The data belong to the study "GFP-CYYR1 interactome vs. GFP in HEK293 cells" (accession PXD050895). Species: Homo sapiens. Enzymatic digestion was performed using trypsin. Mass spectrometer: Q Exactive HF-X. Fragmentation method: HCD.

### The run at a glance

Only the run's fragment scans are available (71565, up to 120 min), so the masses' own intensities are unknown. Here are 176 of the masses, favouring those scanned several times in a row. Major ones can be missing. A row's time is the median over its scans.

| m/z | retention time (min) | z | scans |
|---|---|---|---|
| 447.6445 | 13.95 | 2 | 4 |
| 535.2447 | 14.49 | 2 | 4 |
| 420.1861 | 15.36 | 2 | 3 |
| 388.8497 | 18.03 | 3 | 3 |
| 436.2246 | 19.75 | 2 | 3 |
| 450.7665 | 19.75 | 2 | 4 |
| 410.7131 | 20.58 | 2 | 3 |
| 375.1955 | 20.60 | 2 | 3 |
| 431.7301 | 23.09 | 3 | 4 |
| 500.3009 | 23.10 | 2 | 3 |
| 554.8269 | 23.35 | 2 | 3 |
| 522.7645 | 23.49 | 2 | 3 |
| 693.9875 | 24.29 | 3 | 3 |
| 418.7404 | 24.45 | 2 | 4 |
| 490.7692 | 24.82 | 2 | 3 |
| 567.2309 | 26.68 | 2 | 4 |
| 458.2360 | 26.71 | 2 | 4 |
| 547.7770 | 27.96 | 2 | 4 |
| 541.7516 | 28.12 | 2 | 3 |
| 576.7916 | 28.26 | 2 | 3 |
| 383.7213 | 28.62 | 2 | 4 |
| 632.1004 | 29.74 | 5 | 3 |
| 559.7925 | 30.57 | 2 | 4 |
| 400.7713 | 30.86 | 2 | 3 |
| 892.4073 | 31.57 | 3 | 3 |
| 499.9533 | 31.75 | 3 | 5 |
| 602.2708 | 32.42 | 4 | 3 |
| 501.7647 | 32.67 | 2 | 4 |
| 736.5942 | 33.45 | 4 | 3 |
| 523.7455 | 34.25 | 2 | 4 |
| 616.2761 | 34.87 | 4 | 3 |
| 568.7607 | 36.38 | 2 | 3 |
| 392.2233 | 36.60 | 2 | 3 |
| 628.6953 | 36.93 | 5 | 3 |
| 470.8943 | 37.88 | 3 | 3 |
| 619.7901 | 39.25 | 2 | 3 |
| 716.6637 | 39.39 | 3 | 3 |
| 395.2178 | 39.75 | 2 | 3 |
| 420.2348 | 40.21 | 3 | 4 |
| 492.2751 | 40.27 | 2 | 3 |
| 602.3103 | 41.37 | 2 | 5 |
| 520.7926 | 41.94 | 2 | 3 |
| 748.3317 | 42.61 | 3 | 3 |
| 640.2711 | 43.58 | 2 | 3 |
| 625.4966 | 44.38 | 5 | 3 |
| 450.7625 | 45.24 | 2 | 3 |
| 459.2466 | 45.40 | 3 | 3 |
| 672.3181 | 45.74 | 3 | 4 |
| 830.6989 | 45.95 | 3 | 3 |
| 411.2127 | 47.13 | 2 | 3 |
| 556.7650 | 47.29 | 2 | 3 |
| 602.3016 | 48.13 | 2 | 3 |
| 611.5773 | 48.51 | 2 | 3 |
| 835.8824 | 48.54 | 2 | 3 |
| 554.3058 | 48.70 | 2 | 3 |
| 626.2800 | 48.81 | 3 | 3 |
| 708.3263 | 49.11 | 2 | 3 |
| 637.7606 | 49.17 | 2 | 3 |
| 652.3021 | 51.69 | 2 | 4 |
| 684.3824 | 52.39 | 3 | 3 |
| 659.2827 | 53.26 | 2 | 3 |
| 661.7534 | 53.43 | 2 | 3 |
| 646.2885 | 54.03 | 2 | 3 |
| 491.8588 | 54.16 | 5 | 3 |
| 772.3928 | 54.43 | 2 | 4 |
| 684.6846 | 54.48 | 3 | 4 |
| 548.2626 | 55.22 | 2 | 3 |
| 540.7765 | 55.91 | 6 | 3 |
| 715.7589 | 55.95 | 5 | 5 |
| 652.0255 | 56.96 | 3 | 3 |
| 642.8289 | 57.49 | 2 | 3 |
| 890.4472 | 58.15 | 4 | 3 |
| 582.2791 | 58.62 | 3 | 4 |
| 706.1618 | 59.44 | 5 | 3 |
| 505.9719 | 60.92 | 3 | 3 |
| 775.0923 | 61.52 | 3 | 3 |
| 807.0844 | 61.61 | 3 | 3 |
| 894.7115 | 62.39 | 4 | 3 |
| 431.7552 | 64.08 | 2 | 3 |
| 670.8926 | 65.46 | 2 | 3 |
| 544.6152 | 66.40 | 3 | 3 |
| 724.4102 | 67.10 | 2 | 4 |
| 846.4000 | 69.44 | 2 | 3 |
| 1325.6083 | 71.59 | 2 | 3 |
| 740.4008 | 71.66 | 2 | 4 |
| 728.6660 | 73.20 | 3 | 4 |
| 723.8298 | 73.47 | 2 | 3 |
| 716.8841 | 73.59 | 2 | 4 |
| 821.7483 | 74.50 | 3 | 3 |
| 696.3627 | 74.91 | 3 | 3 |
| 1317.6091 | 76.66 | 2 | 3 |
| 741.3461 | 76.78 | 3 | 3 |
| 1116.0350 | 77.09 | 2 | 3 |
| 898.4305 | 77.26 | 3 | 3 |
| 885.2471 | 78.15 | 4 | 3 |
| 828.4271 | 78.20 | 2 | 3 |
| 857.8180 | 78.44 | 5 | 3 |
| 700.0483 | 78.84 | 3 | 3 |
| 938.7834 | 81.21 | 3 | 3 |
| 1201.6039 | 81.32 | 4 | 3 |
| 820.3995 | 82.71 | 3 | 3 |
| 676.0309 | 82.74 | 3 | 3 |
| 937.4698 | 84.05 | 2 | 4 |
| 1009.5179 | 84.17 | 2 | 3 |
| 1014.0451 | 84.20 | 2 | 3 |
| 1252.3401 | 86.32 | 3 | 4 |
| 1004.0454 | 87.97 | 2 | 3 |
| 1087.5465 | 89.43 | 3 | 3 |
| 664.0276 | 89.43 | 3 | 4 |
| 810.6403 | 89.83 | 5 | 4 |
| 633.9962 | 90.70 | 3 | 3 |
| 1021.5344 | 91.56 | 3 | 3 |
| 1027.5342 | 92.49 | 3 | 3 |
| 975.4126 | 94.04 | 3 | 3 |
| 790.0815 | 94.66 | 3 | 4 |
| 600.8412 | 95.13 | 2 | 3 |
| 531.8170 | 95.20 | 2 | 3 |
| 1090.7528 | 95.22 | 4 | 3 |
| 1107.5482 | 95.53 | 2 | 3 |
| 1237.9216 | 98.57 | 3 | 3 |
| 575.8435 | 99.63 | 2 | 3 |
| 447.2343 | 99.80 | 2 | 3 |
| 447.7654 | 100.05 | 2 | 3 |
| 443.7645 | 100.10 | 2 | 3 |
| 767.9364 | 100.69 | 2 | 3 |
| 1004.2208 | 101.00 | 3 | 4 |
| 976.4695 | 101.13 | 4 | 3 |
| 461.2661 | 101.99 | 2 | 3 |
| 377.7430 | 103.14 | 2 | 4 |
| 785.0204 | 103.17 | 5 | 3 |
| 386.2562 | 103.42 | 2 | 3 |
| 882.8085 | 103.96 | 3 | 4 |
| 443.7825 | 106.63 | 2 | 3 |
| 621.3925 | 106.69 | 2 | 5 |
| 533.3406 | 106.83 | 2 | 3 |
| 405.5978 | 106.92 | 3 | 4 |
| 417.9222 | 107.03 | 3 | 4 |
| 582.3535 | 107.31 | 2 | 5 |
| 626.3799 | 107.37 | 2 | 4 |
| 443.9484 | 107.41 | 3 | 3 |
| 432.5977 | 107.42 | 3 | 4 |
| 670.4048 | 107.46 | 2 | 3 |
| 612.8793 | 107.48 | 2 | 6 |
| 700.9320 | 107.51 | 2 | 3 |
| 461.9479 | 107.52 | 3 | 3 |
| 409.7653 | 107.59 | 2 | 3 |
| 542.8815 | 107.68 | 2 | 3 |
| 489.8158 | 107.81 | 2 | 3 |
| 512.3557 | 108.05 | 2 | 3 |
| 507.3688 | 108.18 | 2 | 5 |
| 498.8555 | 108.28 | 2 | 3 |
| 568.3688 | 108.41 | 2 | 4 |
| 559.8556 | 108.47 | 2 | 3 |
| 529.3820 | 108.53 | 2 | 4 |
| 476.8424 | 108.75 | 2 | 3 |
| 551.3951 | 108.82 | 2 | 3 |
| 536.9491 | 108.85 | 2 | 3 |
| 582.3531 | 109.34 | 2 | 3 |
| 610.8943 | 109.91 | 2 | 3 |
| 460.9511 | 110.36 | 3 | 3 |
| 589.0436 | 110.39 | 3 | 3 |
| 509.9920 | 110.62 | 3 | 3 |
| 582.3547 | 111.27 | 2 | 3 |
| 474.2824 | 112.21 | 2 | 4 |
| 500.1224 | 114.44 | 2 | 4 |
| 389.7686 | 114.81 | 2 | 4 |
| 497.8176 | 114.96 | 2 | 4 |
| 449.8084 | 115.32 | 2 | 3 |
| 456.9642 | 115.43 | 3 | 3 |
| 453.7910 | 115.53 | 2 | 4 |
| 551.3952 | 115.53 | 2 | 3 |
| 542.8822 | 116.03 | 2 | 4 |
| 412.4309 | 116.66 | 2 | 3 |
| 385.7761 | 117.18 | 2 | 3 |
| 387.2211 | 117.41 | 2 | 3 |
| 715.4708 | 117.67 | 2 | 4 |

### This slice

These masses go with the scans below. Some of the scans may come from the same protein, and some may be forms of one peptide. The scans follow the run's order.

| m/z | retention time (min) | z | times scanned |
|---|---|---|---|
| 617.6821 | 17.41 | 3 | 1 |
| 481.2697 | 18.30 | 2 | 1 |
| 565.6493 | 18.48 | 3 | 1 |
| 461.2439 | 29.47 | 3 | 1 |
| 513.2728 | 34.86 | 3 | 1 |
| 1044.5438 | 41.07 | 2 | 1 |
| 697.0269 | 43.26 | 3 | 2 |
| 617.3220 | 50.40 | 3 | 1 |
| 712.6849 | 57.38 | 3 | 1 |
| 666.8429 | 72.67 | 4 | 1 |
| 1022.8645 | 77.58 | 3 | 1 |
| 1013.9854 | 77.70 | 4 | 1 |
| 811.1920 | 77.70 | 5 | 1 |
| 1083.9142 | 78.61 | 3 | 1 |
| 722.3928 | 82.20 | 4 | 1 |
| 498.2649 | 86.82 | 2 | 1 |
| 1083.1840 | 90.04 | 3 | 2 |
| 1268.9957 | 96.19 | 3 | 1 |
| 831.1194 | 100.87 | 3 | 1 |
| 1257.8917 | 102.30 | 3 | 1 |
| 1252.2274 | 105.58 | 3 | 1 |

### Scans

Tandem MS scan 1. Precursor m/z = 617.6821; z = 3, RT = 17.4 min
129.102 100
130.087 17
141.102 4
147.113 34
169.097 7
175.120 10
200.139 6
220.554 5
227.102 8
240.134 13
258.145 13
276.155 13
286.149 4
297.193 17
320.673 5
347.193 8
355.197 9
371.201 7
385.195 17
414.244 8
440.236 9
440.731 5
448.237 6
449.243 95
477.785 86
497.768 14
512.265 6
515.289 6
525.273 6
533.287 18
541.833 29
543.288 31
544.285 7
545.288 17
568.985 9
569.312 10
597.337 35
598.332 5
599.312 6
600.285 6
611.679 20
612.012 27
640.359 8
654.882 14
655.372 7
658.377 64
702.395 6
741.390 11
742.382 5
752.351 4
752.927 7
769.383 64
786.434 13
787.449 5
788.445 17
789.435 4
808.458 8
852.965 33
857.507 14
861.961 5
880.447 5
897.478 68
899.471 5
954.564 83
Proposed peptide: REKEPEKPAKPLTAEK (near certain, 99%)
Annotated peaks:
  129.102 y1-H2O
  449.243 b7^2+
  477.785 y9^2+
  954.564 y9
  897.478 b7
  769.383 b6
  658.377 y6
  597.337 b10^2+
  147.113 y1
  852.965 b15^2+
  543.288 b4
  541.833 y10^2+
  612.012 parent-NH3^3+
  611.679 parent-H2O^3+
  533.287 b9^2+
  385.195 b6^2+
  788.445 b14^2+
  297.193 KPA internal
  130.087 y1-NH3
  857.507 y8
  497.768 b8^2+
  654.882 y12^2+
  258.145 y2-H2O
  276.155 y2
  741.390 a6
  440.236 b7-H2O^2+
  355.197 KEP internal
  414.244 b3
  227.102 EP internal
  347.193 y3
  640.359 y6-H2O
  169.097 PA internal
  752.927 b13^2+
  702.395 b12^2+
  525.273 b4-H2O
  448.237 y4
  515.289 a4
  200.139 AK internal
  440.731 b7-NH3^2+
  880.447 b7-NH3
  320.673 b5^2+
  752.351 b6-NH3
  141.102 PA-CO internal
  286.149 b2

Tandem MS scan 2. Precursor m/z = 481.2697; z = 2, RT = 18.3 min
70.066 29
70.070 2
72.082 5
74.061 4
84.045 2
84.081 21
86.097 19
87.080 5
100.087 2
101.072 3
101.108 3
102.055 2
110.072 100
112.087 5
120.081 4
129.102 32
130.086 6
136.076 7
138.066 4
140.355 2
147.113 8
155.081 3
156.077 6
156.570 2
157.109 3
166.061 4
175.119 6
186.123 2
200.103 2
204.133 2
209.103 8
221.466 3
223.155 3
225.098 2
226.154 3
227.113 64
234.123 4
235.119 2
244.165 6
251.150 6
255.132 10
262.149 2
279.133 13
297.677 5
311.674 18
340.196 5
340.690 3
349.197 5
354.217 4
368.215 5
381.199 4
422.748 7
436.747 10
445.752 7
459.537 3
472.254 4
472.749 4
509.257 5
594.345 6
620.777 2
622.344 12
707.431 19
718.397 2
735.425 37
Proposed peptide: RSHQLIHA (near certain, 98%)
Annotated peaks:
  110.072 H immonium
  227.113 y2
  735.425 b6
  707.431 a6
  86.097 L/I immonium
  311.674 b5^2+
  622.344 b5
  255.132 b4^2+
  436.747 b7^2+
  209.103 y2-H2O
  594.345 a5
  251.150 IH internal
  112.087 R-NH3 immonium
  368.215 b6^2+
  509.257 b4
  340.196 y3
  381.199 b3
  101.072 Q immonium
  223.155 IH-CO internal
  84.045 Q-NH3 immonium
  225.098 SH internal
  718.397 y6

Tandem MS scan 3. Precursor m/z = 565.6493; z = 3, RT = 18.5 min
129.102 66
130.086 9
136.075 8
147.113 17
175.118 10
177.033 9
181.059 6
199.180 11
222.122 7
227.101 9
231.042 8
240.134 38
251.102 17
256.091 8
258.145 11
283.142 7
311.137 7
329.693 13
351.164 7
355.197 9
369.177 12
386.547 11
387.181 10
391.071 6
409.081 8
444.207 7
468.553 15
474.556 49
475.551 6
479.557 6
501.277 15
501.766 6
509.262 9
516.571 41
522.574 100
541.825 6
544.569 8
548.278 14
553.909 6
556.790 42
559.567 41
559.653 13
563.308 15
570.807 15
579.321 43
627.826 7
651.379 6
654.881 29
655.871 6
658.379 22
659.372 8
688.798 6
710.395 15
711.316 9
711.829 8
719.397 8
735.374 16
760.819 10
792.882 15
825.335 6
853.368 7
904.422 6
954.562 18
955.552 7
Compared with scan 1, the neutral mass is about 156.10 Da lighter. Shared peaks include scan 1's y1, y6, y9, y10^2+ and y12^2+. Moved by the same mass, divided by the ion's charge: scan 1's b3 to 258.145 (b2 here), b14^2+ to 710.395 (b13^2+ here).
Proposed peptide: EKEPEKPAKPLTAEK (near certain, 99%)
Annotated peaks:
  129.102 y1-H2O
  240.134 b2-H2O
  654.881 y12^2+
  658.379 y6
  954.562 y9
  147.113 y1
  710.395 b13^2+
  329.693 y6^2+
  369.177 b3-H2O
  258.145 b2
  355.197 KEP internal
  130.086 y1-NH3
  719.397 y13^2+
  541.825 y10^2+
  651.379 PEKPAK internal

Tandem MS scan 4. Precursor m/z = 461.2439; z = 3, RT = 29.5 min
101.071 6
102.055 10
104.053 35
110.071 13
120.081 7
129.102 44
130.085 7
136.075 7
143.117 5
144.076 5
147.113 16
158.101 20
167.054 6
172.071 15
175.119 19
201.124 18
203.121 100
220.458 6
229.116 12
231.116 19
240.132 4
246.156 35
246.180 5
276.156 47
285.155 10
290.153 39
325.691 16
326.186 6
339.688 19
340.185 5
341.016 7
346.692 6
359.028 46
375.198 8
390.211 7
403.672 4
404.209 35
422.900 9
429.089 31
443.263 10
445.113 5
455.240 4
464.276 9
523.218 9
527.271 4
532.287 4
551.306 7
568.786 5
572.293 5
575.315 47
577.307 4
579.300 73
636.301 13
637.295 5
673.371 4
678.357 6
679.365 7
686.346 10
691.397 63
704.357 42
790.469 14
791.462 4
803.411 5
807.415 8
Proposed peptide: DLRGHVELSEAR (near certain, 99%)
Annotated peaks:
  579.300 b5
  575.315 y5
  704.357 y6
  290.153 b5^2+
  404.209 b7^2+
  246.156 y2
  175.119 y1
  339.688 b6^2+
  201.124 a2
  110.071 H immonium
  229.116 b2
  686.346 y6-H2O
  102.055 E immonium
  464.276 LRGH internal
  422.900 y11^3+
  807.415 b7
  375.198 y3
  551.306 a5
  568.786 b10^2+
  577.307 y10^2+
  455.240 parent-H2O^3+

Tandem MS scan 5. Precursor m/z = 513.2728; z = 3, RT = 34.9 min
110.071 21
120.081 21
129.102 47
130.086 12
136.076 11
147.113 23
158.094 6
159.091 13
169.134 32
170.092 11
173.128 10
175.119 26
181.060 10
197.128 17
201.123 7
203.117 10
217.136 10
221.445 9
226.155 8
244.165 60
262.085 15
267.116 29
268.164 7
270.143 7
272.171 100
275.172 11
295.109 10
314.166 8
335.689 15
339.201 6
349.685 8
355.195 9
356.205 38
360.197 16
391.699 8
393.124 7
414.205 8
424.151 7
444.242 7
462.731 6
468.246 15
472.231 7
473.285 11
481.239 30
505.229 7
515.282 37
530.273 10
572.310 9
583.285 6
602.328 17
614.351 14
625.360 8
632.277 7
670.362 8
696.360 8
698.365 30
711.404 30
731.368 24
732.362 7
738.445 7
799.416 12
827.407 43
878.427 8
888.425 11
Proposed peptide: MLREPAEPVAAEPK (near certain, 99%)
Annotated peaks:
  244.165 y2
  129.102 y1-H2O
  827.407 b7
  356.205 y7^2+
  515.282 y5
  698.365 b6
  711.404 y7
  147.113 y1
  468.246 PVAAE internal
  614.351 y6
  130.086 y1-NH3
  799.416 a7
  217.136 a2
  530.273 b4
  355.195 y3-H2O
  226.155 y2-H2O
  696.360 b13^2+
  414.205 b7^2+
  314.166 b5^2+
  349.685 b6^2+
  268.164 PVA internal
  444.242 y4
  201.123 b3^2+
  462.731 b8^2+
  339.201 PVAA internal

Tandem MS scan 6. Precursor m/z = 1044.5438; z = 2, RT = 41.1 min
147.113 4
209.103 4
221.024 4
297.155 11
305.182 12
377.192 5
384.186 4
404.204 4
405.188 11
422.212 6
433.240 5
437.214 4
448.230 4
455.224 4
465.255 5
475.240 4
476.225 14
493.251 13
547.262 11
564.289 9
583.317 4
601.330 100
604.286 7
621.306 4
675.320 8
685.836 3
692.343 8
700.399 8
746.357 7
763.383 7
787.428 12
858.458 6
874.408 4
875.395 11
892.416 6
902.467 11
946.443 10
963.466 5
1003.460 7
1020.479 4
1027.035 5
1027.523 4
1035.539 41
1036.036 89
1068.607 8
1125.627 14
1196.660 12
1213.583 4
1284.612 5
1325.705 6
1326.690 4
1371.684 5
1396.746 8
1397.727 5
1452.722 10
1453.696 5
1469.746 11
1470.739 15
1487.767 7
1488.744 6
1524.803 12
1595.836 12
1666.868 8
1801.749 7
Proposed peptide: QGVHAAGAAEAGPLASVPAQSAK (near certain, 99%)
Annotated peaks:
  601.330 y6
  1036.036 parent-NH3^2+
  1035.539 parent-H2O^2+
  1470.739 b17-NH3
  1125.627 y12
  476.225 b5-NH3
  493.251 b5
  1196.660 y13
  787.428 y8
  305.182 y3
  1524.803 y17
  1595.836 y18
  547.262 b6-NH3
  1469.746 b17-H2O
  405.188 b4-NH3
  875.395 b10-NH3
  297.155 PAQ internal
  902.467 y20^2+
  946.443 b11-NH3
  564.289 b6
  1396.746 y15
  1068.607 y11
  1666.868 y19
  692.343 b8
  700.399 y7
  675.320 b8-NH3
  1003.460 b12-NH3
  1487.767 b17
  746.357 b9-NH3
  763.383 b9
  604.286 b7-NH3
  892.416 b10
  422.212 b4
  1325.705 y14
  858.458 y9
  963.466 b11
  433.240 y4
  1371.684 b16-NH3
  1284.612 b15-NH3
  465.255 a5
  147.113 y1
  583.317 y6-H2O
  874.408 b10-H2O
  1213.583 b14-NH3
  404.204 b4-H2O
  475.240 b5-H2O
  209.103 HA internal
  1020.479 b12
  384.186 PAQS internal
  455.224 PAQSA internal
  621.306 b7
  685.836 b16-H2O^2+

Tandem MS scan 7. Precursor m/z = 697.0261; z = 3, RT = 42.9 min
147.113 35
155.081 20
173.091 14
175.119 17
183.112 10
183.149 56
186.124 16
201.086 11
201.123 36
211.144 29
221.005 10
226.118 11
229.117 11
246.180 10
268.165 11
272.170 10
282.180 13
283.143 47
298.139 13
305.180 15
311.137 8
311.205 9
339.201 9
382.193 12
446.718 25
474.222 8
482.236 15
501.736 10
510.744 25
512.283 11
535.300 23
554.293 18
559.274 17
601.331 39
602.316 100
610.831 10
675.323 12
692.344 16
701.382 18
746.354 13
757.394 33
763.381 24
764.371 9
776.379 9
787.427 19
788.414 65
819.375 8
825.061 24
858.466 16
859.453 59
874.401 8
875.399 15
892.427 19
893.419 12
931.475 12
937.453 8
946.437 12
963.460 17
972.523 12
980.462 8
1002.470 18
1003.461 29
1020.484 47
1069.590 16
Compared with scan 6, the neutral mass is about 0.98 Da heavier. Recurring here: scan 6's b8, b9, b10, b11, b12, y1 and y3. Shifted by that mass: scan 6's y6 to 602.316, y7 to 701.382, y8 to 788.414, y9 to 859.453, y11 to 1069.590.
Proposed peptide: QGVHAAGAAEAGPLASVPAQ[Deamidated]SAK (very likely, 95%)
Annotated peaks:
  602.316 y6
  788.414 y8
  859.453 y9
  183.149 PL-CO internal
  1020.484 b12
  201.123 y2-NH3
  147.113 y1
  1003.461 b12-NH3
  211.144 PL internal
  510.744 b12^2+
  446.718 b10^2+
  763.381 b9
  535.300 y11^2+
  155.081 GP internal
  892.427 b10
  701.382 y7
  1002.470 b12-H2O
  559.274 b13^2+
  963.460 b11
  692.344 b8
  1069.590 y11
  482.236 b11^2+
  305.180 y3
  875.399 b10-NH3
  173.091 AE-CO internal
  282.180 PLA internal
  298.139 PAQ[Deamidated] internal
  746.354 b9-NH3
  972.523 y10
  382.193 b9^2+
  946.437 b11-NH3
  675.323 b8-NH3
  201.086 AE internal
  268.165 GPL internal
  226.118 AGP internal
  501.736 b12-H2O^2+
  339.201 AGPL internal
  874.401 b10-H2O

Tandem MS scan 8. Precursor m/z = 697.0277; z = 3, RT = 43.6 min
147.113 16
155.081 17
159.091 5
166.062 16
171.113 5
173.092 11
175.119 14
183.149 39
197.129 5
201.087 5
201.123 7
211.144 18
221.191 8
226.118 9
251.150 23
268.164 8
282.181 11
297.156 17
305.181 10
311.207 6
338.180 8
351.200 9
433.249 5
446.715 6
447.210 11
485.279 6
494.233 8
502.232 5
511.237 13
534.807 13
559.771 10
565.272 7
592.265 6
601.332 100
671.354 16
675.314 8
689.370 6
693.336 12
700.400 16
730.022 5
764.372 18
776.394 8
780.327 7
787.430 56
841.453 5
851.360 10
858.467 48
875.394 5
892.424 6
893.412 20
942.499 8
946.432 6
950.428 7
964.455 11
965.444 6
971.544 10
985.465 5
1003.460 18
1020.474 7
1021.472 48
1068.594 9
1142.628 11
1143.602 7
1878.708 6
Compared with scan 6, this peptide measures about 0.99 Da heavier. Recurring here: scan 6's y1, y3, y4, y6, y7, y8, y9 and y11. Shifted by that mass: scan 6's b5 to 494.233, b6 to 565.272, b8 to 693.336, b9 to 764.372, b10 to 893.412.
Proposed peptide: Q[Deamidated]GVHAAGAAEAGPLASVPAQSAK (near certain, 98%)
Annotated peaks:
  601.332 y6
  787.430 y8
  858.467 y9
  1021.472 b12
  183.149 PL-CO internal
  893.412 b10
  764.372 b9
  211.144 PL internal
  1003.460 b12-H2O
  155.081 GP internal
  297.156 PAQ internal
  147.113 y1
  700.400 y7
  511.237 b12^2+
  534.807 y11^2+
  693.336 b8
  964.455 b11
  173.092 AE-CO internal
  282.181 PLA internal
  447.210 b10^2+
  559.771 b13^2+
  971.544 y10
  305.181 y3
  1068.594 y11
  226.118 AGP internal
  494.233 b5
  268.164 GPL internal
  675.314 b8-H2O
  201.123 y2-NH3
  565.272 b6
  946.432 b11-H2O
  875.394 b10-H2O
  197.129 VP internal
  201.087 AE internal
  433.249 y4
  841.453 y9-NH3
  502.232 b12-H2O^2+

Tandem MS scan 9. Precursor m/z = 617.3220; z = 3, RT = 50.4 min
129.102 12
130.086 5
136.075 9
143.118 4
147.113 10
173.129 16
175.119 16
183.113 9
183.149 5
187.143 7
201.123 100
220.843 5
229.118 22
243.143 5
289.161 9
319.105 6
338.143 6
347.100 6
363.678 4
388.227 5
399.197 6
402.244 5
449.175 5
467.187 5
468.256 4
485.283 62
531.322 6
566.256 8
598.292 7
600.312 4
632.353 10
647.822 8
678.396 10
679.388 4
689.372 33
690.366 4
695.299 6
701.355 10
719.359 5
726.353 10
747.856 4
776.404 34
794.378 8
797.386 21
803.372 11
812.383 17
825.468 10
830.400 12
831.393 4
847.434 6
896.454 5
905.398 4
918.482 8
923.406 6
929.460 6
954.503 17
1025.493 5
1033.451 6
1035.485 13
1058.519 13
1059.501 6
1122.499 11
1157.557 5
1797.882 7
Proposed peptide: RPQTDQAVEFFIRDK (near certain, 99%)
Annotated peaks:
  797.386 b7
  954.503 y7
  129.102 y1-H2O
  147.113 y1
  726.353 b6
  825.468 y6
  678.396 y5
  598.292 b5
  399.197 b7^2+
  847.434 y14^2+
  531.322 y4
  130.086 y1-NH3
  1025.493 b9
  896.454 b8
  363.678 b6^2+

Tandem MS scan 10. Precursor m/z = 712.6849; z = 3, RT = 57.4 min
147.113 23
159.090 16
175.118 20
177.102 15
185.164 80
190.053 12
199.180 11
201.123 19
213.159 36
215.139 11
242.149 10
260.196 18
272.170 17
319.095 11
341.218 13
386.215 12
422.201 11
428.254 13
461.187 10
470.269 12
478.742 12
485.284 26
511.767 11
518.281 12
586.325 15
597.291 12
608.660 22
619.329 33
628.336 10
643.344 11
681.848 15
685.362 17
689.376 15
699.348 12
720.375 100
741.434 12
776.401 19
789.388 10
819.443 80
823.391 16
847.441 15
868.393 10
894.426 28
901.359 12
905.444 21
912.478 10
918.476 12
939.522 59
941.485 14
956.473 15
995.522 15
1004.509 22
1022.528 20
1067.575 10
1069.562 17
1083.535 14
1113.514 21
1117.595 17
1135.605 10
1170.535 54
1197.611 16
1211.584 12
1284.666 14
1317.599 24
Proposed peptide: IVDRIDNDGDGFVTTEELK (near certain, 99%)
Annotated peaks:
  720.375 y6
  185.164 a2
  819.443 y7
  1170.535 b11
  213.159 b2
  619.329 y5
  1317.599 b12
  147.113 y1
  1113.514 b10
  260.196 y2
  518.281 y4
  461.187 TTEE internal

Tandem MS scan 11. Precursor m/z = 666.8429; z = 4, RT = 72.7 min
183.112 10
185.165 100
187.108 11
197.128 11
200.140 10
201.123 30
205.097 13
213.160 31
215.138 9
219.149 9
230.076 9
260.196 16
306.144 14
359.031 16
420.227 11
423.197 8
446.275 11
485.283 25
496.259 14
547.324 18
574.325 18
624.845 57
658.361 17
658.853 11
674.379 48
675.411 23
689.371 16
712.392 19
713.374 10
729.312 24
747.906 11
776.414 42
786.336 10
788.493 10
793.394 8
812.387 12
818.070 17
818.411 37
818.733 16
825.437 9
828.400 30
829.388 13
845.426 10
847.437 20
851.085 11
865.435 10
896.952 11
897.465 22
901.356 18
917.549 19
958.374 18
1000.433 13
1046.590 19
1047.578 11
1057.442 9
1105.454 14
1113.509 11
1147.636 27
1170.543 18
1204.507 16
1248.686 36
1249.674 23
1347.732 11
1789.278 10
Relative to scan 10, the neutral mass is about 528.31 Da heavier. The peaks in common include scan 10's b2, b10, b11 and y2. Shifted by that mass: that scan's y1 to 675.411 (y5 here), y4 to 1046.590 (y8 here), y5 to 1147.636 (y9 here), y6 to 1248.686 (y10 here), y7 to 1347.732 (y11 here).
Proposed peptide: IVDRIDNDGDGFVTTEELKTWIK (near certain, 99%)
Annotated peaks:
  185.165 a2
  624.845 y10^2+
  674.379 y11^2+
  776.414 y13^2+
  818.411 y21^3+ isotope
  1248.686 y10
  213.160 b2
  201.123 VT internal
  1147.636 y9
  675.411 y5
  917.549 y7
  1046.590 y8
  712.392 b6
  1170.543 b11
  547.324 y4
  574.325 y9^2+
  818.070 y21^3+
  260.196 y2
  205.097 GF internal
  1113.509 b10
  851.085 y22^3+
  1347.732 y11
  446.275 y3
  747.906 y12^2+
  788.493 y6
  183.112 VT-H2O internal
  825.437 y14-NH3^2+
  230.076 DN internal

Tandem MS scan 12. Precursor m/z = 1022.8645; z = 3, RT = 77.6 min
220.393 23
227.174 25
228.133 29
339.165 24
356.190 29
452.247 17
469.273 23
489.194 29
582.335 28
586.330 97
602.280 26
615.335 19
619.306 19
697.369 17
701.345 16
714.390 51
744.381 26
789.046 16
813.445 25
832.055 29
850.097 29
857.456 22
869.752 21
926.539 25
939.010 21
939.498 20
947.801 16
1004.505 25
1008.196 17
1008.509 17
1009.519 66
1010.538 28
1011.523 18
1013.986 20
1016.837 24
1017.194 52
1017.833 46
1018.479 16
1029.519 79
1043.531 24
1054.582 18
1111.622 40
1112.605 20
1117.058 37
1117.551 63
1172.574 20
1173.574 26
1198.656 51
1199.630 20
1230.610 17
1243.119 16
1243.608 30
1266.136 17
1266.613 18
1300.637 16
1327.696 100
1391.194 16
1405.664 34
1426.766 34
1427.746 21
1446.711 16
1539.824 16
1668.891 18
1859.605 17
Proposed peptide: LLYEANLPENFRRPQTDQAVEFFIR (very likely, 90%)
Annotated peaks:
  1029.519 b17^2+
  1117.551 y18-NH3^2+ isotope
  1017.194 parent-NH3^3+
  1117.058 y18-NH3^2+
  356.190 y5^2+
  582.335 y4
  227.174 b2
  1016.837 parent-H2O^3+
  1043.531 b9
  857.456 b14^2+
  1266.136 y21-NH3^2+
  1230.610 y20-NH3^2+
  1243.119 b21^2+
  1446.711 b24^2+

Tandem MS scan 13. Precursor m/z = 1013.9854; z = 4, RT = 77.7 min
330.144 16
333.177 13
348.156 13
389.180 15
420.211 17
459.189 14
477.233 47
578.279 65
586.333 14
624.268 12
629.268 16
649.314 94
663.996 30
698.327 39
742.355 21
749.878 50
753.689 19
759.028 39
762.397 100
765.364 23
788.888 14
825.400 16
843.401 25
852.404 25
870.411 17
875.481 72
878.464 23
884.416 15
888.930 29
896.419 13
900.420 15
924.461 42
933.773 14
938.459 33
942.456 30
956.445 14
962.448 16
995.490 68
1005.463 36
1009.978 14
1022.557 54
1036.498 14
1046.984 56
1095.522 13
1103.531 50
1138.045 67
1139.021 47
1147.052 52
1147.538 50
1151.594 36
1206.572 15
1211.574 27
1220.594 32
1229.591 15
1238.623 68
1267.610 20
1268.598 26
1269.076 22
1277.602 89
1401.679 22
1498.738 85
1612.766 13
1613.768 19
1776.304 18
Proposed peptide: SNTTSKPSHLVDAHTAEVNCLSFNPYSEFILATGSADK with an M+1 precursor (toss-up, 50%) or SNTTSKPSHLVDAHTAEVNCLSFN[Deamidated]PYSEFILATGSADK (long shot, 35%)
The 1 Da shift has two readings: isotope or deamidation.
Annotated peaks for the leading candidate:
  762.397 y8
  649.314 y7
  1277.602 b24^2+
  1498.738 y14
  875.481 y9
  995.490 b19^2+
  1238.623 y12
  1138.045 b22-H2O^2+
  578.279 y6
  1046.984 b20^2+
  1022.557 y10
  1147.052 b22^2+
  749.878 y14^2+
  1103.531 b21^2+
  477.233 y5
  698.327 b20^3+
  1151.594 y11
  938.459 b18^2+
  1220.594 b23^2+
  663.996 b19^3+
  888.930 b17^2+
  1211.574 b34^3+
  1268.598 b24-H2O^2+
  1269.076 b24-NH3^2+
  1401.679 y13
  1267.610 b12
  1613.768 y15 isotope
  420.211 y4
  330.144 PYS-H2O internal
  1229.591 y23-H2O^2+
  884.416 b25^3+
  788.888 b15^2+
  1036.498 b10-NH3
  1612.766 y15
  333.177 y3
  348.156 PYS internal
  624.268 PYSEF internal

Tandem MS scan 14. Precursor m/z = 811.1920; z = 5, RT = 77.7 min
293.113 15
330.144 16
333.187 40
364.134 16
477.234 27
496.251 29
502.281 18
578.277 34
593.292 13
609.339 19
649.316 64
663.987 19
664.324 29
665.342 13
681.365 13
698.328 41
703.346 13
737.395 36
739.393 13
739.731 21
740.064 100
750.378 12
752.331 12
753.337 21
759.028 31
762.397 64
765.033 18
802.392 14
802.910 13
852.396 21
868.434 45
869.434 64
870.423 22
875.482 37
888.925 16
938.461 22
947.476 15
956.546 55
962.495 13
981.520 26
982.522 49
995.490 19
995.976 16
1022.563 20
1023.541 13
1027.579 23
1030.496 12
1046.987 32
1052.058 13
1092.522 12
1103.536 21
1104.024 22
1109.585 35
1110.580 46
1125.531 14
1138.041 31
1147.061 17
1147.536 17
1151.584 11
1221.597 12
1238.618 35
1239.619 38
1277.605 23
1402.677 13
Proposed peptide: SNTTSKPSHLVDAHTAEVNCLSFNPYSEFILATGSADK (very likely, 90%)
Annotated peaks:
  649.316 y7
  762.397 y8
  698.328 b20^3+
  1239.619 y12 isotope
  875.482 y9
  1238.618 y12
  578.277 y6
  1046.987 b20^2+
  1138.041 b22-H2O^2+
  664.324 b19^3+ isotope
  477.234 y5
  1277.605 b24^2+
  938.461 b18^2+
  1103.536 b21^2+
  1022.563 y10
  995.490 b19^2+
  663.987 b19^3+
  765.033 b22^3+
  1147.061 b22^2+
  888.925 b17^2+
  1221.597 y12-NH3
  1151.584 y11

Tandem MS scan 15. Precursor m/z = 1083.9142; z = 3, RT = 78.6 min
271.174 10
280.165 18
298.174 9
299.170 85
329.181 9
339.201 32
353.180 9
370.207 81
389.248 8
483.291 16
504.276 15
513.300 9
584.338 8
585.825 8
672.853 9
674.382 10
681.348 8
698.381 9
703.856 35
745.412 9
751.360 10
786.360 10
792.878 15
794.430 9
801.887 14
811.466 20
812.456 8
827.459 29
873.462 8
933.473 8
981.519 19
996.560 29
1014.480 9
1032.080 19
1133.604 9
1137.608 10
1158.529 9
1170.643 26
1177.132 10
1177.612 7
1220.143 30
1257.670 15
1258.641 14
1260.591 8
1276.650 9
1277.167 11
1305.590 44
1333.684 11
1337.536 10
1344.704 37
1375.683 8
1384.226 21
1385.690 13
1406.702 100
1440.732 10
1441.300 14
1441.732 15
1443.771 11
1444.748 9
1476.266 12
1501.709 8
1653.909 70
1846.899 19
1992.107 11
Proposed peptide: NAIAITNISSSDAPLQPLVSSPSLQAAVDKNK (near certain, 99%)
Annotated peaks:
  299.170 b3
  370.207 b4
  1653.909 y16
  1344.704 y13
  339.201 PLQ internal
  1220.143 y24^2+
  827.459 y16^2+
  996.560 y19^2+
  1170.643 y11
  1384.226 y27^2+
  811.466 b8
  1032.080 y20^2+
  280.165 PSL-H2O internal
  483.291 b5
  504.276 y4
  1257.670 y12
  1476.266 y29^2+
  1992.107 y19
  1443.771 y14
  1333.684 y26^2+
  674.382 y6
  271.174 a3
  698.381 b7
  298.174 PSL internal
  745.412 y7
  353.180 b4-NH3
  794.430 b8-NH3
  329.181 y6-NH3^2+
  672.853 y13^2+
  585.825 y11^2+
  681.348 b7-NH3
  389.248 y3
  584.338 b6

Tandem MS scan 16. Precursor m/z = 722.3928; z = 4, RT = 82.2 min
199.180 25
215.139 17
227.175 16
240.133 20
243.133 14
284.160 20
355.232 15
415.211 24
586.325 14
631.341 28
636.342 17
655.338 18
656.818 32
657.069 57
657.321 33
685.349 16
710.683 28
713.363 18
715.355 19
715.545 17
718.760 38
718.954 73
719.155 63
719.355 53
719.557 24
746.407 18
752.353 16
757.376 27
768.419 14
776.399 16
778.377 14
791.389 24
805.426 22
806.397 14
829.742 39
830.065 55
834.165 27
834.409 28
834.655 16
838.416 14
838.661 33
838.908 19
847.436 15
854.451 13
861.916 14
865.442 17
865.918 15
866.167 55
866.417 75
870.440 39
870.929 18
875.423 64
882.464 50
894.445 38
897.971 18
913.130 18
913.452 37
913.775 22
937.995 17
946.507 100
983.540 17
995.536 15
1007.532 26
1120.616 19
Proposed peptide: LLQDQGLNIPSVVNFQIISTYKHMK (near certain, 99%)
Annotated peaks:
  946.507 y16^2+
  882.464 b8
  894.445 y7
  631.341 y16^3+
  1007.532 y8
  199.180 a2
  415.211 y3
  284.160 PSV internal
  1120.616 y9
  655.338 b6
  897.971 y15^2+
  937.995 y16-NH3^2+
  865.442 b8-NH3
  227.175 b2
  995.536 b9
  355.232 b3
  768.419 b7
  854.451 y14^2+

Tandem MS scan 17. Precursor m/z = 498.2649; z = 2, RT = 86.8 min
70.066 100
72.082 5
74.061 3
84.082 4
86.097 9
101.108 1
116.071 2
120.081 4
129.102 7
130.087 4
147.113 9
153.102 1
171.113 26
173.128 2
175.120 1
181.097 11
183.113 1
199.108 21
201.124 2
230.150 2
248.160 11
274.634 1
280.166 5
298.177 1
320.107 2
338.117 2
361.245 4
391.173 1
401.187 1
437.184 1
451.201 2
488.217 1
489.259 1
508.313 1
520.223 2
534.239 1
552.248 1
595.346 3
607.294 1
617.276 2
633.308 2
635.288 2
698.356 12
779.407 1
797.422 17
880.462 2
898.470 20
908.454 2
Proposed peptide: PTVCSFLTK (near certain, 99%)
Annotated peaks:
  70.066 P immonium
  171.113 a2
  199.108 b2
  898.470 y8
  797.422 y7
  698.356 y6
  181.097 b2-H2O
  248.160 y2
  86.097 L/I immonium
  147.113 y1
  129.102 y1-H2O
  72.082 V immonium
  280.166 b3-H2O
  361.245 y3
  120.081 F immonium
  130.087 y1-NH3
  84.082 K-NH3 immonium
  74.061 T immonium
  595.346 y5
  173.128 TV-CO internal
  451.201 CSFL internal
  230.150 y2-H2O
  338.117 CSF internal
  617.276 b6-H2O
  201.124 TV internal
  635.288 b6
  320.107 CSF-H2O internal
  880.462 y8-H2O
  401.187 b4
  437.184 VCSF internal
  298.177 b3
  508.313 y4
  779.407 y7-H2O
  488.217 b5
  101.108 K immonium
  607.294 a6
  183.113 TV-H2O internal
  489.259 parent-H2O^2+

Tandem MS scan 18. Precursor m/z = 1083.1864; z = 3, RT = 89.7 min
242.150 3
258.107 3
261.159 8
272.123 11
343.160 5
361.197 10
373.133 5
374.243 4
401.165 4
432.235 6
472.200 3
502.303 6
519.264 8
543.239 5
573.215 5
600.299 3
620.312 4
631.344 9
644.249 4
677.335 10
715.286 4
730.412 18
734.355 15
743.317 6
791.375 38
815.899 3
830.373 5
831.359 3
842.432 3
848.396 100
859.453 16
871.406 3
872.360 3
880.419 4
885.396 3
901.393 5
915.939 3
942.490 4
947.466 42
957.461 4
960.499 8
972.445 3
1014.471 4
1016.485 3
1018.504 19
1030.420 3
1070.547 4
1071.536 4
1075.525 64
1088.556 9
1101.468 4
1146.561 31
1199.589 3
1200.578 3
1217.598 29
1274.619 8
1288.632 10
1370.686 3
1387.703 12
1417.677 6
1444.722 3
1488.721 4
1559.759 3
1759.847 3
Proposed peptide: FLLQEVETQEGLGDAEAEAAAGAVGGGGTSAWR (near certain, 99%)
Annotated peaks:
  848.396 y9
  1075.525 y12
  947.466 y10
  791.375 y8
  1146.561 y13
  1217.598 b10
  1018.504 y11
  730.412 b6
  859.453 b7
  734.355 y7
  1387.703 b12
  272.123 AEA internal
  1288.632 y15
  677.335 y6
  361.197 y2
  1088.556 b9
  631.344 b5
  1274.619 b11
  960.499 b8
  261.159 b2
  519.264 y4
  432.235 y3
  502.303 b4
  1417.677 y16
  343.160 GLGD internal
  373.133 GDAE internal
  620.312 y5
  942.490 b8-H2O
  1070.547 b9-H2O
  1071.536 b9-NH3
  1488.721 y17
  401.165 AEAE internal
  374.243 b3
  1759.847 b16
  258.107 QE internal
  1559.759 b14
  1200.578 b10-NH3
  1199.589 b10-H2O
  1370.686 b12-NH3
  1444.722 b13
  842.432 b7-NH3
  242.150 LQ internal
  600.299 y14-H2O^2+

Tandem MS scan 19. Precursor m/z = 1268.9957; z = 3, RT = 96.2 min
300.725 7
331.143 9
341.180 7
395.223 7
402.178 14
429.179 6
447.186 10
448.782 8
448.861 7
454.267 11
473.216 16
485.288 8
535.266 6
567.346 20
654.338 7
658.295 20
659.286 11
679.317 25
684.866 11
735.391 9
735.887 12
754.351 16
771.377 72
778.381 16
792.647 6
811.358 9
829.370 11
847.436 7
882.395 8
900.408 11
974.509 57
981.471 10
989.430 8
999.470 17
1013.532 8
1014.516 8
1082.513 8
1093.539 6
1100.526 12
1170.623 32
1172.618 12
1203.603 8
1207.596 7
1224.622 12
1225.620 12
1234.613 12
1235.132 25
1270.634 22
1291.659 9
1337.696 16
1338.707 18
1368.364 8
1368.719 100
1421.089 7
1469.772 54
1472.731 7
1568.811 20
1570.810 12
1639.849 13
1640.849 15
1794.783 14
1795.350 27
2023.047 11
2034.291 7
Proposed peptide: AMQAAGQIPATALLPTM[Oxidation]TPDGLAVTPTPVPVVGSQMTR (very likely, 90%)
Annotated peaks:
  1368.719 y13
  771.377 b8
  974.509 y9
  1469.772 y14
  1170.623 y11
  679.317 y6
  567.346 PATALL internal
  658.295 b7
  1338.707 y26-H2O^2+
  754.351 b8-NH3
  473.216 b5
  778.381 y7
  402.178 b4
  735.887 y14^2+ isotope
  1234.613 y24^2+
  1225.620 y24-H2O^2+
  1224.622 b13
  454.267 PATAL internal
  684.866 y13^2+
  447.186 PTM[Oxidation]T internal
  735.391 y14^2+
  331.143 b3
  341.180 PATA internal
  1207.596 b13-NH3
  535.266 y4
  1093.539 b12-H2O

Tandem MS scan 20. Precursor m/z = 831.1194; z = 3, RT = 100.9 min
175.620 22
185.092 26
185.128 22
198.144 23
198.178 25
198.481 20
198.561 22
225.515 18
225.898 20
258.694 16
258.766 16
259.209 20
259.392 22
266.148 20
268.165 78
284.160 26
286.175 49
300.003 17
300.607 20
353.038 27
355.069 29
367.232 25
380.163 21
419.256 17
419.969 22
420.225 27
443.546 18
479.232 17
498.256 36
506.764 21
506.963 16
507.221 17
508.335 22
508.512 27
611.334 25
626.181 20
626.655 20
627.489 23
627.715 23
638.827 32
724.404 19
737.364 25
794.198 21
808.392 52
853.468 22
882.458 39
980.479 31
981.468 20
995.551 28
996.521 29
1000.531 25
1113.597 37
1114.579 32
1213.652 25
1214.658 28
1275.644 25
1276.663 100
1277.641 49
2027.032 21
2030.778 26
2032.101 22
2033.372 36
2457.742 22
Proposed peptide: LLQDQGLNIPSVVNFQ[Deamidated]IISTYK (very likely, 90%)
Annotated peaks:
  882.458 b8
  498.256 y4
  1114.579 y9
  1214.658 y10 isotope
  995.551 b9
  1213.652 y10
  1000.531 y8
  611.334 y5
  853.468 y7

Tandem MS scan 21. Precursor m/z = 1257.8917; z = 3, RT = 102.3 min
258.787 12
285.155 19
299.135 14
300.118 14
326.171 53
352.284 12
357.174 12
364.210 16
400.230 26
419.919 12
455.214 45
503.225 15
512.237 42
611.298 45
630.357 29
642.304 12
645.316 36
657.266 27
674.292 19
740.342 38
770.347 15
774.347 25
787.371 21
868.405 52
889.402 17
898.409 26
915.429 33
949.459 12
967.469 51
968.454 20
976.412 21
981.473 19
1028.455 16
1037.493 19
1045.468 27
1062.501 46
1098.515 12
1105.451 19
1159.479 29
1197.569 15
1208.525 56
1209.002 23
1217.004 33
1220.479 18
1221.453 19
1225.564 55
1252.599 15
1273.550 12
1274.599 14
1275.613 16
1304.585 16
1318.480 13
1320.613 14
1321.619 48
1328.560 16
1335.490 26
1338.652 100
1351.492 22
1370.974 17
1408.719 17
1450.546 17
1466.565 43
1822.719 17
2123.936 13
Proposed peptide: NGIQNM[Oxidation]LQFYIPEVEGVEQVMDDESDEKEANSP with an M+1 precursor (very likely, 90%)
Annotated peaks:
  1338.652 b11
  1208.525 b10-NH3
  1225.564 b10
  326.171 PEV internal
  1321.619 b11-NH3
  1062.501 b9
  455.214 PEVE internal
  611.298 PEVEGV internal
  1466.565 y13
  645.316 y6
  1217.004 y22^2+
  915.429 b8
  1159.479 y21-H2O^2+
  1045.468 b9-NH3
  657.266 b6-NH3
  898.409 b8-NH3
  1335.490 y12
  774.347 y7
  976.412 y9
  787.371 b7
  1105.451 y10
  285.155 b3
  674.292 b6
  1220.479 y11
  1822.719 y16
  889.402 y8
  503.225 IQNM[Oxidation] internal
  770.347 b7-NH3
  1197.569 a10
  1320.613 b11-H2O
  300.118 y3-NH3
  299.135 y3-H2O
  1318.480 y12-NH3
  357.174 VEQ internal
  1273.550 y23^2+

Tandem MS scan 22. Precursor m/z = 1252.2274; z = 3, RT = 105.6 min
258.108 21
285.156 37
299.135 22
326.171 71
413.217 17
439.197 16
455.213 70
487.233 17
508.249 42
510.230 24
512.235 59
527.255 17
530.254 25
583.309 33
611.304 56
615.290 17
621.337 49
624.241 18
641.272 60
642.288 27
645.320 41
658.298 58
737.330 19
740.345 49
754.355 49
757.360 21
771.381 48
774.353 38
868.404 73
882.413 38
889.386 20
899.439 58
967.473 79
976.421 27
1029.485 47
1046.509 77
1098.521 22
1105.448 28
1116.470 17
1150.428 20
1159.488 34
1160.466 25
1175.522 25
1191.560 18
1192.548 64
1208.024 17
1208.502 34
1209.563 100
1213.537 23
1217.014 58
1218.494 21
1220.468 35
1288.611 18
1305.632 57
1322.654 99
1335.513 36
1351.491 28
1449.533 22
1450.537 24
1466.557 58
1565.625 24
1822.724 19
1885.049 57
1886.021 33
Proposed peptide: NGIQNMLQFYIPEVEGVEQVMDDESDEKEANSP (near certain, 99%)
Annotated peaks:
  1209.563 b10
  1322.654 b11
  1046.509 b9
  326.171 PEV internal
  455.213 PEVE internal
  1192.548 b10-NH3
  641.272 b6-NH3
  512.235 PEVEG internal
  1217.014 y22^2+
  1466.557 y13
  658.298 b6
  899.439 b8
  1305.632 b11-NH3
  611.304 PEVEGV internal
  754.355 b7-NH3
  771.381 b7
  1029.485 b9-NH3
  645.320 y6
  882.413 b8-NH3
  774.353 y7
  285.156 b3
  1335.513 y12
  1208.502 y22-NH3^2+
  1159.488 y21-H2O^2+
  976.421 y9
  510.230 b5-NH3
  1565.625 y14
  1450.537 y13-NH3 isotope
  1449.533 y13-NH3
  299.135 y3-H2O
  258.108 EQ internal
  889.386 y8
  1822.724 y16
  1191.560 b10-H2O
  487.233 IQNM internal
  527.255 b5
  413.217 b4
  439.197 QFY internal

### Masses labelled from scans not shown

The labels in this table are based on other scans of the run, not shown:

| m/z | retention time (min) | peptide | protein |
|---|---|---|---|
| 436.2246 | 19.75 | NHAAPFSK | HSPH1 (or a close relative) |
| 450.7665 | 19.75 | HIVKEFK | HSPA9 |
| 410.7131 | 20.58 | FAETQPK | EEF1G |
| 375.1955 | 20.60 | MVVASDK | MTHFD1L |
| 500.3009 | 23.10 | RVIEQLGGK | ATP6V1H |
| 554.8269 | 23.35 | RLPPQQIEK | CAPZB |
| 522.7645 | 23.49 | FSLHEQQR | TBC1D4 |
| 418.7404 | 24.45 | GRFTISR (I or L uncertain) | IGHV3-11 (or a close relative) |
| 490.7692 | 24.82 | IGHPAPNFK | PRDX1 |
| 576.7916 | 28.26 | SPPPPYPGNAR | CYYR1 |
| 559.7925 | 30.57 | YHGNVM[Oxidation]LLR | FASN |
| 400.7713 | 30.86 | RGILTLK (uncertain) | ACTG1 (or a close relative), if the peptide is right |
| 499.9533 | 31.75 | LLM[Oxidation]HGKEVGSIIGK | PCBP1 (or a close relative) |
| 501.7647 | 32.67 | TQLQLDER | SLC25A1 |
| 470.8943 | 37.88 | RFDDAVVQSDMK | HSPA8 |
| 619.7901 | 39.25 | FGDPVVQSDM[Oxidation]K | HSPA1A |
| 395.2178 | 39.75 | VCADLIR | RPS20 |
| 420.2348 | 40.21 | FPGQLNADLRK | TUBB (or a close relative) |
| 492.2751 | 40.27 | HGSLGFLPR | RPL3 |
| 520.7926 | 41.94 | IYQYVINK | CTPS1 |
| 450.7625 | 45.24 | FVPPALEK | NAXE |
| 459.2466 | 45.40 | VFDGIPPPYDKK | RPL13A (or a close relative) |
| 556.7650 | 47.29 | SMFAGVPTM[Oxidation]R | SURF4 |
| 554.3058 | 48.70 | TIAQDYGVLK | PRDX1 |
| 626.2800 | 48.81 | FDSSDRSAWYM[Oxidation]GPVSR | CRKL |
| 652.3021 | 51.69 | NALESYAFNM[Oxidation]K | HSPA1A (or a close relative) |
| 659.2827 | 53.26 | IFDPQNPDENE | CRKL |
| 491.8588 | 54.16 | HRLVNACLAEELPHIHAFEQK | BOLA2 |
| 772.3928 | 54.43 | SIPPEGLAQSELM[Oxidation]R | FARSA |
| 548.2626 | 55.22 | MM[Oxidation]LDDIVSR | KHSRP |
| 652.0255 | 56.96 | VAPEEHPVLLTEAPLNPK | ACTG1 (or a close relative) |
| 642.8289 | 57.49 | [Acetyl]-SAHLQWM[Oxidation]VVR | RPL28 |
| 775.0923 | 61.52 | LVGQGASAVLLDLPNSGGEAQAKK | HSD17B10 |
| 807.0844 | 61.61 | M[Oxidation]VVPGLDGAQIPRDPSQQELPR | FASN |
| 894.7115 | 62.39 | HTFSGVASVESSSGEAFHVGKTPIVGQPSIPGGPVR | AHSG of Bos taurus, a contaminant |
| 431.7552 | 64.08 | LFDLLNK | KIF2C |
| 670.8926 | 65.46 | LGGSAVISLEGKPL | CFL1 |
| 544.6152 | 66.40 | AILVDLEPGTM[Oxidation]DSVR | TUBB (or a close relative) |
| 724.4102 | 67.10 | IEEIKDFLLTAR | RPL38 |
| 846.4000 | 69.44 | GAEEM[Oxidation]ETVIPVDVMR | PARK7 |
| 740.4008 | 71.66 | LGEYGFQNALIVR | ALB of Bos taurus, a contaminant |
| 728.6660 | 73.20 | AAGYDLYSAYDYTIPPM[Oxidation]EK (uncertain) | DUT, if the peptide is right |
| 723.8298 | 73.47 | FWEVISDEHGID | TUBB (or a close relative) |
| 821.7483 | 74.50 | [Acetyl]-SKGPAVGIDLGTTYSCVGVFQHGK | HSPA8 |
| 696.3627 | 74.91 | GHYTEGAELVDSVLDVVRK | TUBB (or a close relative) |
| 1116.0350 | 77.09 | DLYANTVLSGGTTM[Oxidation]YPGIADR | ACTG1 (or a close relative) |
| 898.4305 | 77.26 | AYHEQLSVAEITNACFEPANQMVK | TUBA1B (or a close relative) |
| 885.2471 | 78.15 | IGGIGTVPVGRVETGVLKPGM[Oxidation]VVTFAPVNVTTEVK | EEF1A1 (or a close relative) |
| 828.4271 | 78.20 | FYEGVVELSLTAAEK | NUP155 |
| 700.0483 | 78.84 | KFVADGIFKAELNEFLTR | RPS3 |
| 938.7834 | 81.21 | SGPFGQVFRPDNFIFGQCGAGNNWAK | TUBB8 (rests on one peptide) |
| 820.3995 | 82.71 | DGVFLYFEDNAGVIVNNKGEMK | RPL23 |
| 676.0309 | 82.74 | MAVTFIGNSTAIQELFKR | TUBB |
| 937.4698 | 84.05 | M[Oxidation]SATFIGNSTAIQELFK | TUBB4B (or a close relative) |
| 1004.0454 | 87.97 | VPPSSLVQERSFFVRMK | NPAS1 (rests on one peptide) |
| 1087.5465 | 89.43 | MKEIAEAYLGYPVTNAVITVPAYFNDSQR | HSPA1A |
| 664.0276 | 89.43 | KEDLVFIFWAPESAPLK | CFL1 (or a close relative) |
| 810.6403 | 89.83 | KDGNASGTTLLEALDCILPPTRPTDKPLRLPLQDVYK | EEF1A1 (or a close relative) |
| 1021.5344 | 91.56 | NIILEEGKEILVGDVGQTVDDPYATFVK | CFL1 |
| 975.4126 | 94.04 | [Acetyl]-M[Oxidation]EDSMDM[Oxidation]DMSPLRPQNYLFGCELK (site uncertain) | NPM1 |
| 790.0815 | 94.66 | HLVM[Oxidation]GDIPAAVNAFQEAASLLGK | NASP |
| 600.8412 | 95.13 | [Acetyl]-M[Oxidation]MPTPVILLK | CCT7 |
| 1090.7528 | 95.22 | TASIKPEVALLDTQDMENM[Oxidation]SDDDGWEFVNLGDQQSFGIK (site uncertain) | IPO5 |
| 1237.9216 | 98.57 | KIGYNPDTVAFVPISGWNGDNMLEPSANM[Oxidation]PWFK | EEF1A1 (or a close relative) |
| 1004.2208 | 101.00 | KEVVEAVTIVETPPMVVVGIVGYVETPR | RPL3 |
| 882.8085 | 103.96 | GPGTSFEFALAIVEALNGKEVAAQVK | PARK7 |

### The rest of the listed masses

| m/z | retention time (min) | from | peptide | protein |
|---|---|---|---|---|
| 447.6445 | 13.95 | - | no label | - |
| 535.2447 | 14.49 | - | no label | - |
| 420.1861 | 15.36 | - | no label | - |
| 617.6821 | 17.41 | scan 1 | REKEPEKPAKPLTAEK | SMAP1 |
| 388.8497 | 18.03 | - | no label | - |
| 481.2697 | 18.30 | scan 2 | RSHQLIHA | ZC3HAV1L |
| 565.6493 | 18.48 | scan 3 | EKEPEKPAKPLTAEK | SMAP1 |
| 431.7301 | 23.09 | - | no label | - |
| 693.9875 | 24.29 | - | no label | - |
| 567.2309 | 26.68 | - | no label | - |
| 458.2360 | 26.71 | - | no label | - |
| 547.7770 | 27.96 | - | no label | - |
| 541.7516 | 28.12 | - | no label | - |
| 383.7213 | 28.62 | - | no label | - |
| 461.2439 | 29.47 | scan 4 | DLRGHVELSEAR | ZC3HAV1L |
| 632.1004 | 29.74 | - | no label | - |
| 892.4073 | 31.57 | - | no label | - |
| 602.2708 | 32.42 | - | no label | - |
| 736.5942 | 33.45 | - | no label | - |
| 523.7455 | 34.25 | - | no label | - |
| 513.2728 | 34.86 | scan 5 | MLREPAEPVAAEPK | PDLIM4 |
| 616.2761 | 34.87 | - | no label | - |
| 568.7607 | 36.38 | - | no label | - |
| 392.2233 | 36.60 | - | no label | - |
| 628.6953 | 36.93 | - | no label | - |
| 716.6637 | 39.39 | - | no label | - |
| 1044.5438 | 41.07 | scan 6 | QGVHAAGAAEAGPLASVPAQSAK | ZC3HAV1L |
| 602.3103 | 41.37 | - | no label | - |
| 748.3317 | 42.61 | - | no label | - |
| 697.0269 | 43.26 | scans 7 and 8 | Q[Deamidated]GVHAAGAAEAGPLASVPAQSAK | ZC3HAV1L |
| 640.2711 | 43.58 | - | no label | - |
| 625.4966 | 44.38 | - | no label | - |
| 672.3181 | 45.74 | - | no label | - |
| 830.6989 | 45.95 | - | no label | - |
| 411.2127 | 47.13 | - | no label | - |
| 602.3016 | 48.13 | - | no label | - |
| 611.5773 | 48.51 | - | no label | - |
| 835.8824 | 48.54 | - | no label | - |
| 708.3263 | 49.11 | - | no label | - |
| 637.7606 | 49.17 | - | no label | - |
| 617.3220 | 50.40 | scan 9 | RPQTDQAVEFFIRDK | SMAP1 |
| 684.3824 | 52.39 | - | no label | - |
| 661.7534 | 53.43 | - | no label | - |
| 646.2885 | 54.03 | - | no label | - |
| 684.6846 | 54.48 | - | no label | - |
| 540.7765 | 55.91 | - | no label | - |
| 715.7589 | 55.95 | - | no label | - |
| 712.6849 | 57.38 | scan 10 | IVDRIDNDGDGFVTTEELK | RCN1 |
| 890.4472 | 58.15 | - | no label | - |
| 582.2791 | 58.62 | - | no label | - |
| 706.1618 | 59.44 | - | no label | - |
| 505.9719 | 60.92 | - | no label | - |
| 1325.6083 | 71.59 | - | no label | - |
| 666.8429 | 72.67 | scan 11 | IVDRIDNDGDGFVTTEELKTWIK | RCN1 |
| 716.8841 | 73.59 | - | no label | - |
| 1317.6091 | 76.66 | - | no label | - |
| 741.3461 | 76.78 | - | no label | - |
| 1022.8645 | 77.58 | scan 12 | LLYEANLPENFRRPQTDQAVEFFIR | SMAP1 |
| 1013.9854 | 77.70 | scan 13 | SNTTSKPSHLVDAHTAEVNCLSFNPYSEFILATGSADK with an M+1 precursor (uncertain) | RBBP7 |
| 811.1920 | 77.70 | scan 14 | SNTTSKPSHLVDAHTAEVNCLSFNPYSEFILATGSADK | RBBP7 |
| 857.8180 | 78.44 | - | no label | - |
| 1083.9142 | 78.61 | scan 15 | NAIAITNISSSDAPLQPLVSSPSLQAAVDKNK | SMAP1 |
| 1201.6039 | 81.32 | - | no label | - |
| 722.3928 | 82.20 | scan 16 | LLQDQGLNIPSVVNFQIISTYKHMK | ZC3HAV1L |
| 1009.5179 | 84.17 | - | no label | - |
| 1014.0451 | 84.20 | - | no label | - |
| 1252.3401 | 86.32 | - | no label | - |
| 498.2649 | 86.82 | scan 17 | PTVCSFLTK | ZC3HAV1L |
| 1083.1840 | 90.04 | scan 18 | FLLQEVETQEGLGDAEAEAAAGAVGGGGTSAWR | ZC3HAV1L |
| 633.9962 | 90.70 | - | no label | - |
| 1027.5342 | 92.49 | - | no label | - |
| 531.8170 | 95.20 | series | probably a PEG-type polymer or detergent, in a series 44.026 Da apart in neutral mass | - |
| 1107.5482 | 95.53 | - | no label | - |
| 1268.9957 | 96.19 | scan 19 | AMQAAGQIPATALLPTM[Oxidation]TPDGLAVTPTPVPVVGSQMTR | U2AF2 |
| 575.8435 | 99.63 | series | probably a PEG-type polymer or detergent, in a series 44.026 Da apart in neutral mass | - |
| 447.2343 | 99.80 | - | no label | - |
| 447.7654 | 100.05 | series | probably a PEG-type polymer or detergent, in a series 44.026 Da apart in neutral mass | - |
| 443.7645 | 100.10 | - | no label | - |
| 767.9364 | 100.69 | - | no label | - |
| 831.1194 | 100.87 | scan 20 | LLQDQGLNIPSVVNFQ[Deamidated]IISTYK | ZC3HAV1L |
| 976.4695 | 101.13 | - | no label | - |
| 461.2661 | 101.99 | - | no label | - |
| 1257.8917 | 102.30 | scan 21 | NGIQNM[Oxidation]LQFYIPEVEGVEQVMDDESDEKEANSP with an M+1 precursor | NFU1 |
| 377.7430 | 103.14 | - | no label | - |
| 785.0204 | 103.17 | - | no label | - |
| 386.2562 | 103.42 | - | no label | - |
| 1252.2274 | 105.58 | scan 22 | NGIQNMLQFYIPEVEGVEQVMDDESDEKEANSP | NFU1 |
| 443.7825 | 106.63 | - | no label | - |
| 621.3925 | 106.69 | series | probably a PEG-type polymer or detergent, in a series 44.026 Da apart in neutral mass | - |
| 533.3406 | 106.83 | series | probably a PEG-type polymer or detergent, in a series 44.026 Da apart in neutral mass | - |
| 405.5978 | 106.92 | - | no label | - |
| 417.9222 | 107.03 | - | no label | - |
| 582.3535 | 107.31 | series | probably a PEG-type polymer or detergent, in a series 44.026 Da apart in neutral mass | - |
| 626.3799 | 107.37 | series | probably a PEG-type polymer or detergent, in a series 44.026 Da apart in neutral mass | - |
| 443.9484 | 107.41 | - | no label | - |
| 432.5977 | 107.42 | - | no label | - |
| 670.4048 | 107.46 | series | probably a PEG-type polymer or detergent, in a series 44.026 Da apart in neutral mass | - |
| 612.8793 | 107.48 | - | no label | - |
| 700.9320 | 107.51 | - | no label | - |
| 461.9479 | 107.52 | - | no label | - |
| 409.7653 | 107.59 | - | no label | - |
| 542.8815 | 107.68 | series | probably a PEG-type polymer or detergent, in a series 44.026 Da apart in neutral mass | - |
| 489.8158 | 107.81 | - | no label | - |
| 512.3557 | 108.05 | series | probably a PEG-type polymer or detergent, in a series 44.026 Da apart in neutral mass | - |
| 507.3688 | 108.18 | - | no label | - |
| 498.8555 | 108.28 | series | probably a PEG-type polymer or detergent, in a series 44.026 Da apart in neutral mass | - |
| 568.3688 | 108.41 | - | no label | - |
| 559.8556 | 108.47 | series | probably a PEG-type polymer or detergent, in a series 44.026 Da apart in neutral mass | - |
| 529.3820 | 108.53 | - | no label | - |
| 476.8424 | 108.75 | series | probably a PEG-type polymer or detergent, in a series 44.026 Da apart in neutral mass | - |
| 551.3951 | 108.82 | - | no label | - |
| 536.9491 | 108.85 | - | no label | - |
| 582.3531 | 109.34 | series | probably a PEG-type polymer or detergent, in a series 44.026 Da apart in neutral mass | - |
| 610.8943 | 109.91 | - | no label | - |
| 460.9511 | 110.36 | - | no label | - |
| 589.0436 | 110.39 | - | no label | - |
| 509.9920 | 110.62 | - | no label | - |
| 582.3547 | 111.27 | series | probably a PEG-type polymer or detergent, in a series 44.026 Da apart in neutral mass | - |
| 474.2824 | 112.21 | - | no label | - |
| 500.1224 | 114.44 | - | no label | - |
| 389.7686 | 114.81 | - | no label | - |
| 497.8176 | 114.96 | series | probably a PEG-type polymer or detergent, in a series 44.026 Da apart in neutral mass | - |
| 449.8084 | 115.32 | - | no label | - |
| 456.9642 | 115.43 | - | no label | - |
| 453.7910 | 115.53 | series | probably a PEG-type polymer or detergent, in a series 44.026 Da apart in neutral mass | - |
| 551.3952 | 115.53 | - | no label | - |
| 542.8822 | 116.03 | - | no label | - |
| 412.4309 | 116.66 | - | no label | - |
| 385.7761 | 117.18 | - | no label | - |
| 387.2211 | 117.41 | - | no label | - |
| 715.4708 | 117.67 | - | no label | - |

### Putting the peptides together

- Scans 1, 3, 9, 12 and 15: 5 peptides of Stromal membrane-associated protein 1 (SMAP1, Q8IYB5). These scans cover residues 96-122, 132-163 and 177-192 of its 467 residues.
- Scans 2, 4, 6, 7, 8, 16, 17, 18 and 20: 7 peptides of Zinc finger CCCH-type antiviral protein 1-like (ZC3HAV1L, Q96H79). These scans cover residues 4-12, 25-36, 49-81, 209-216, 221-245 and 269-291 of its 300 residues.
- Scans 10 and 11: 2 peptides of Reticulocalbin-1 (RCN1, Q15293). These scans cover residues 87-109 of its 331 residues.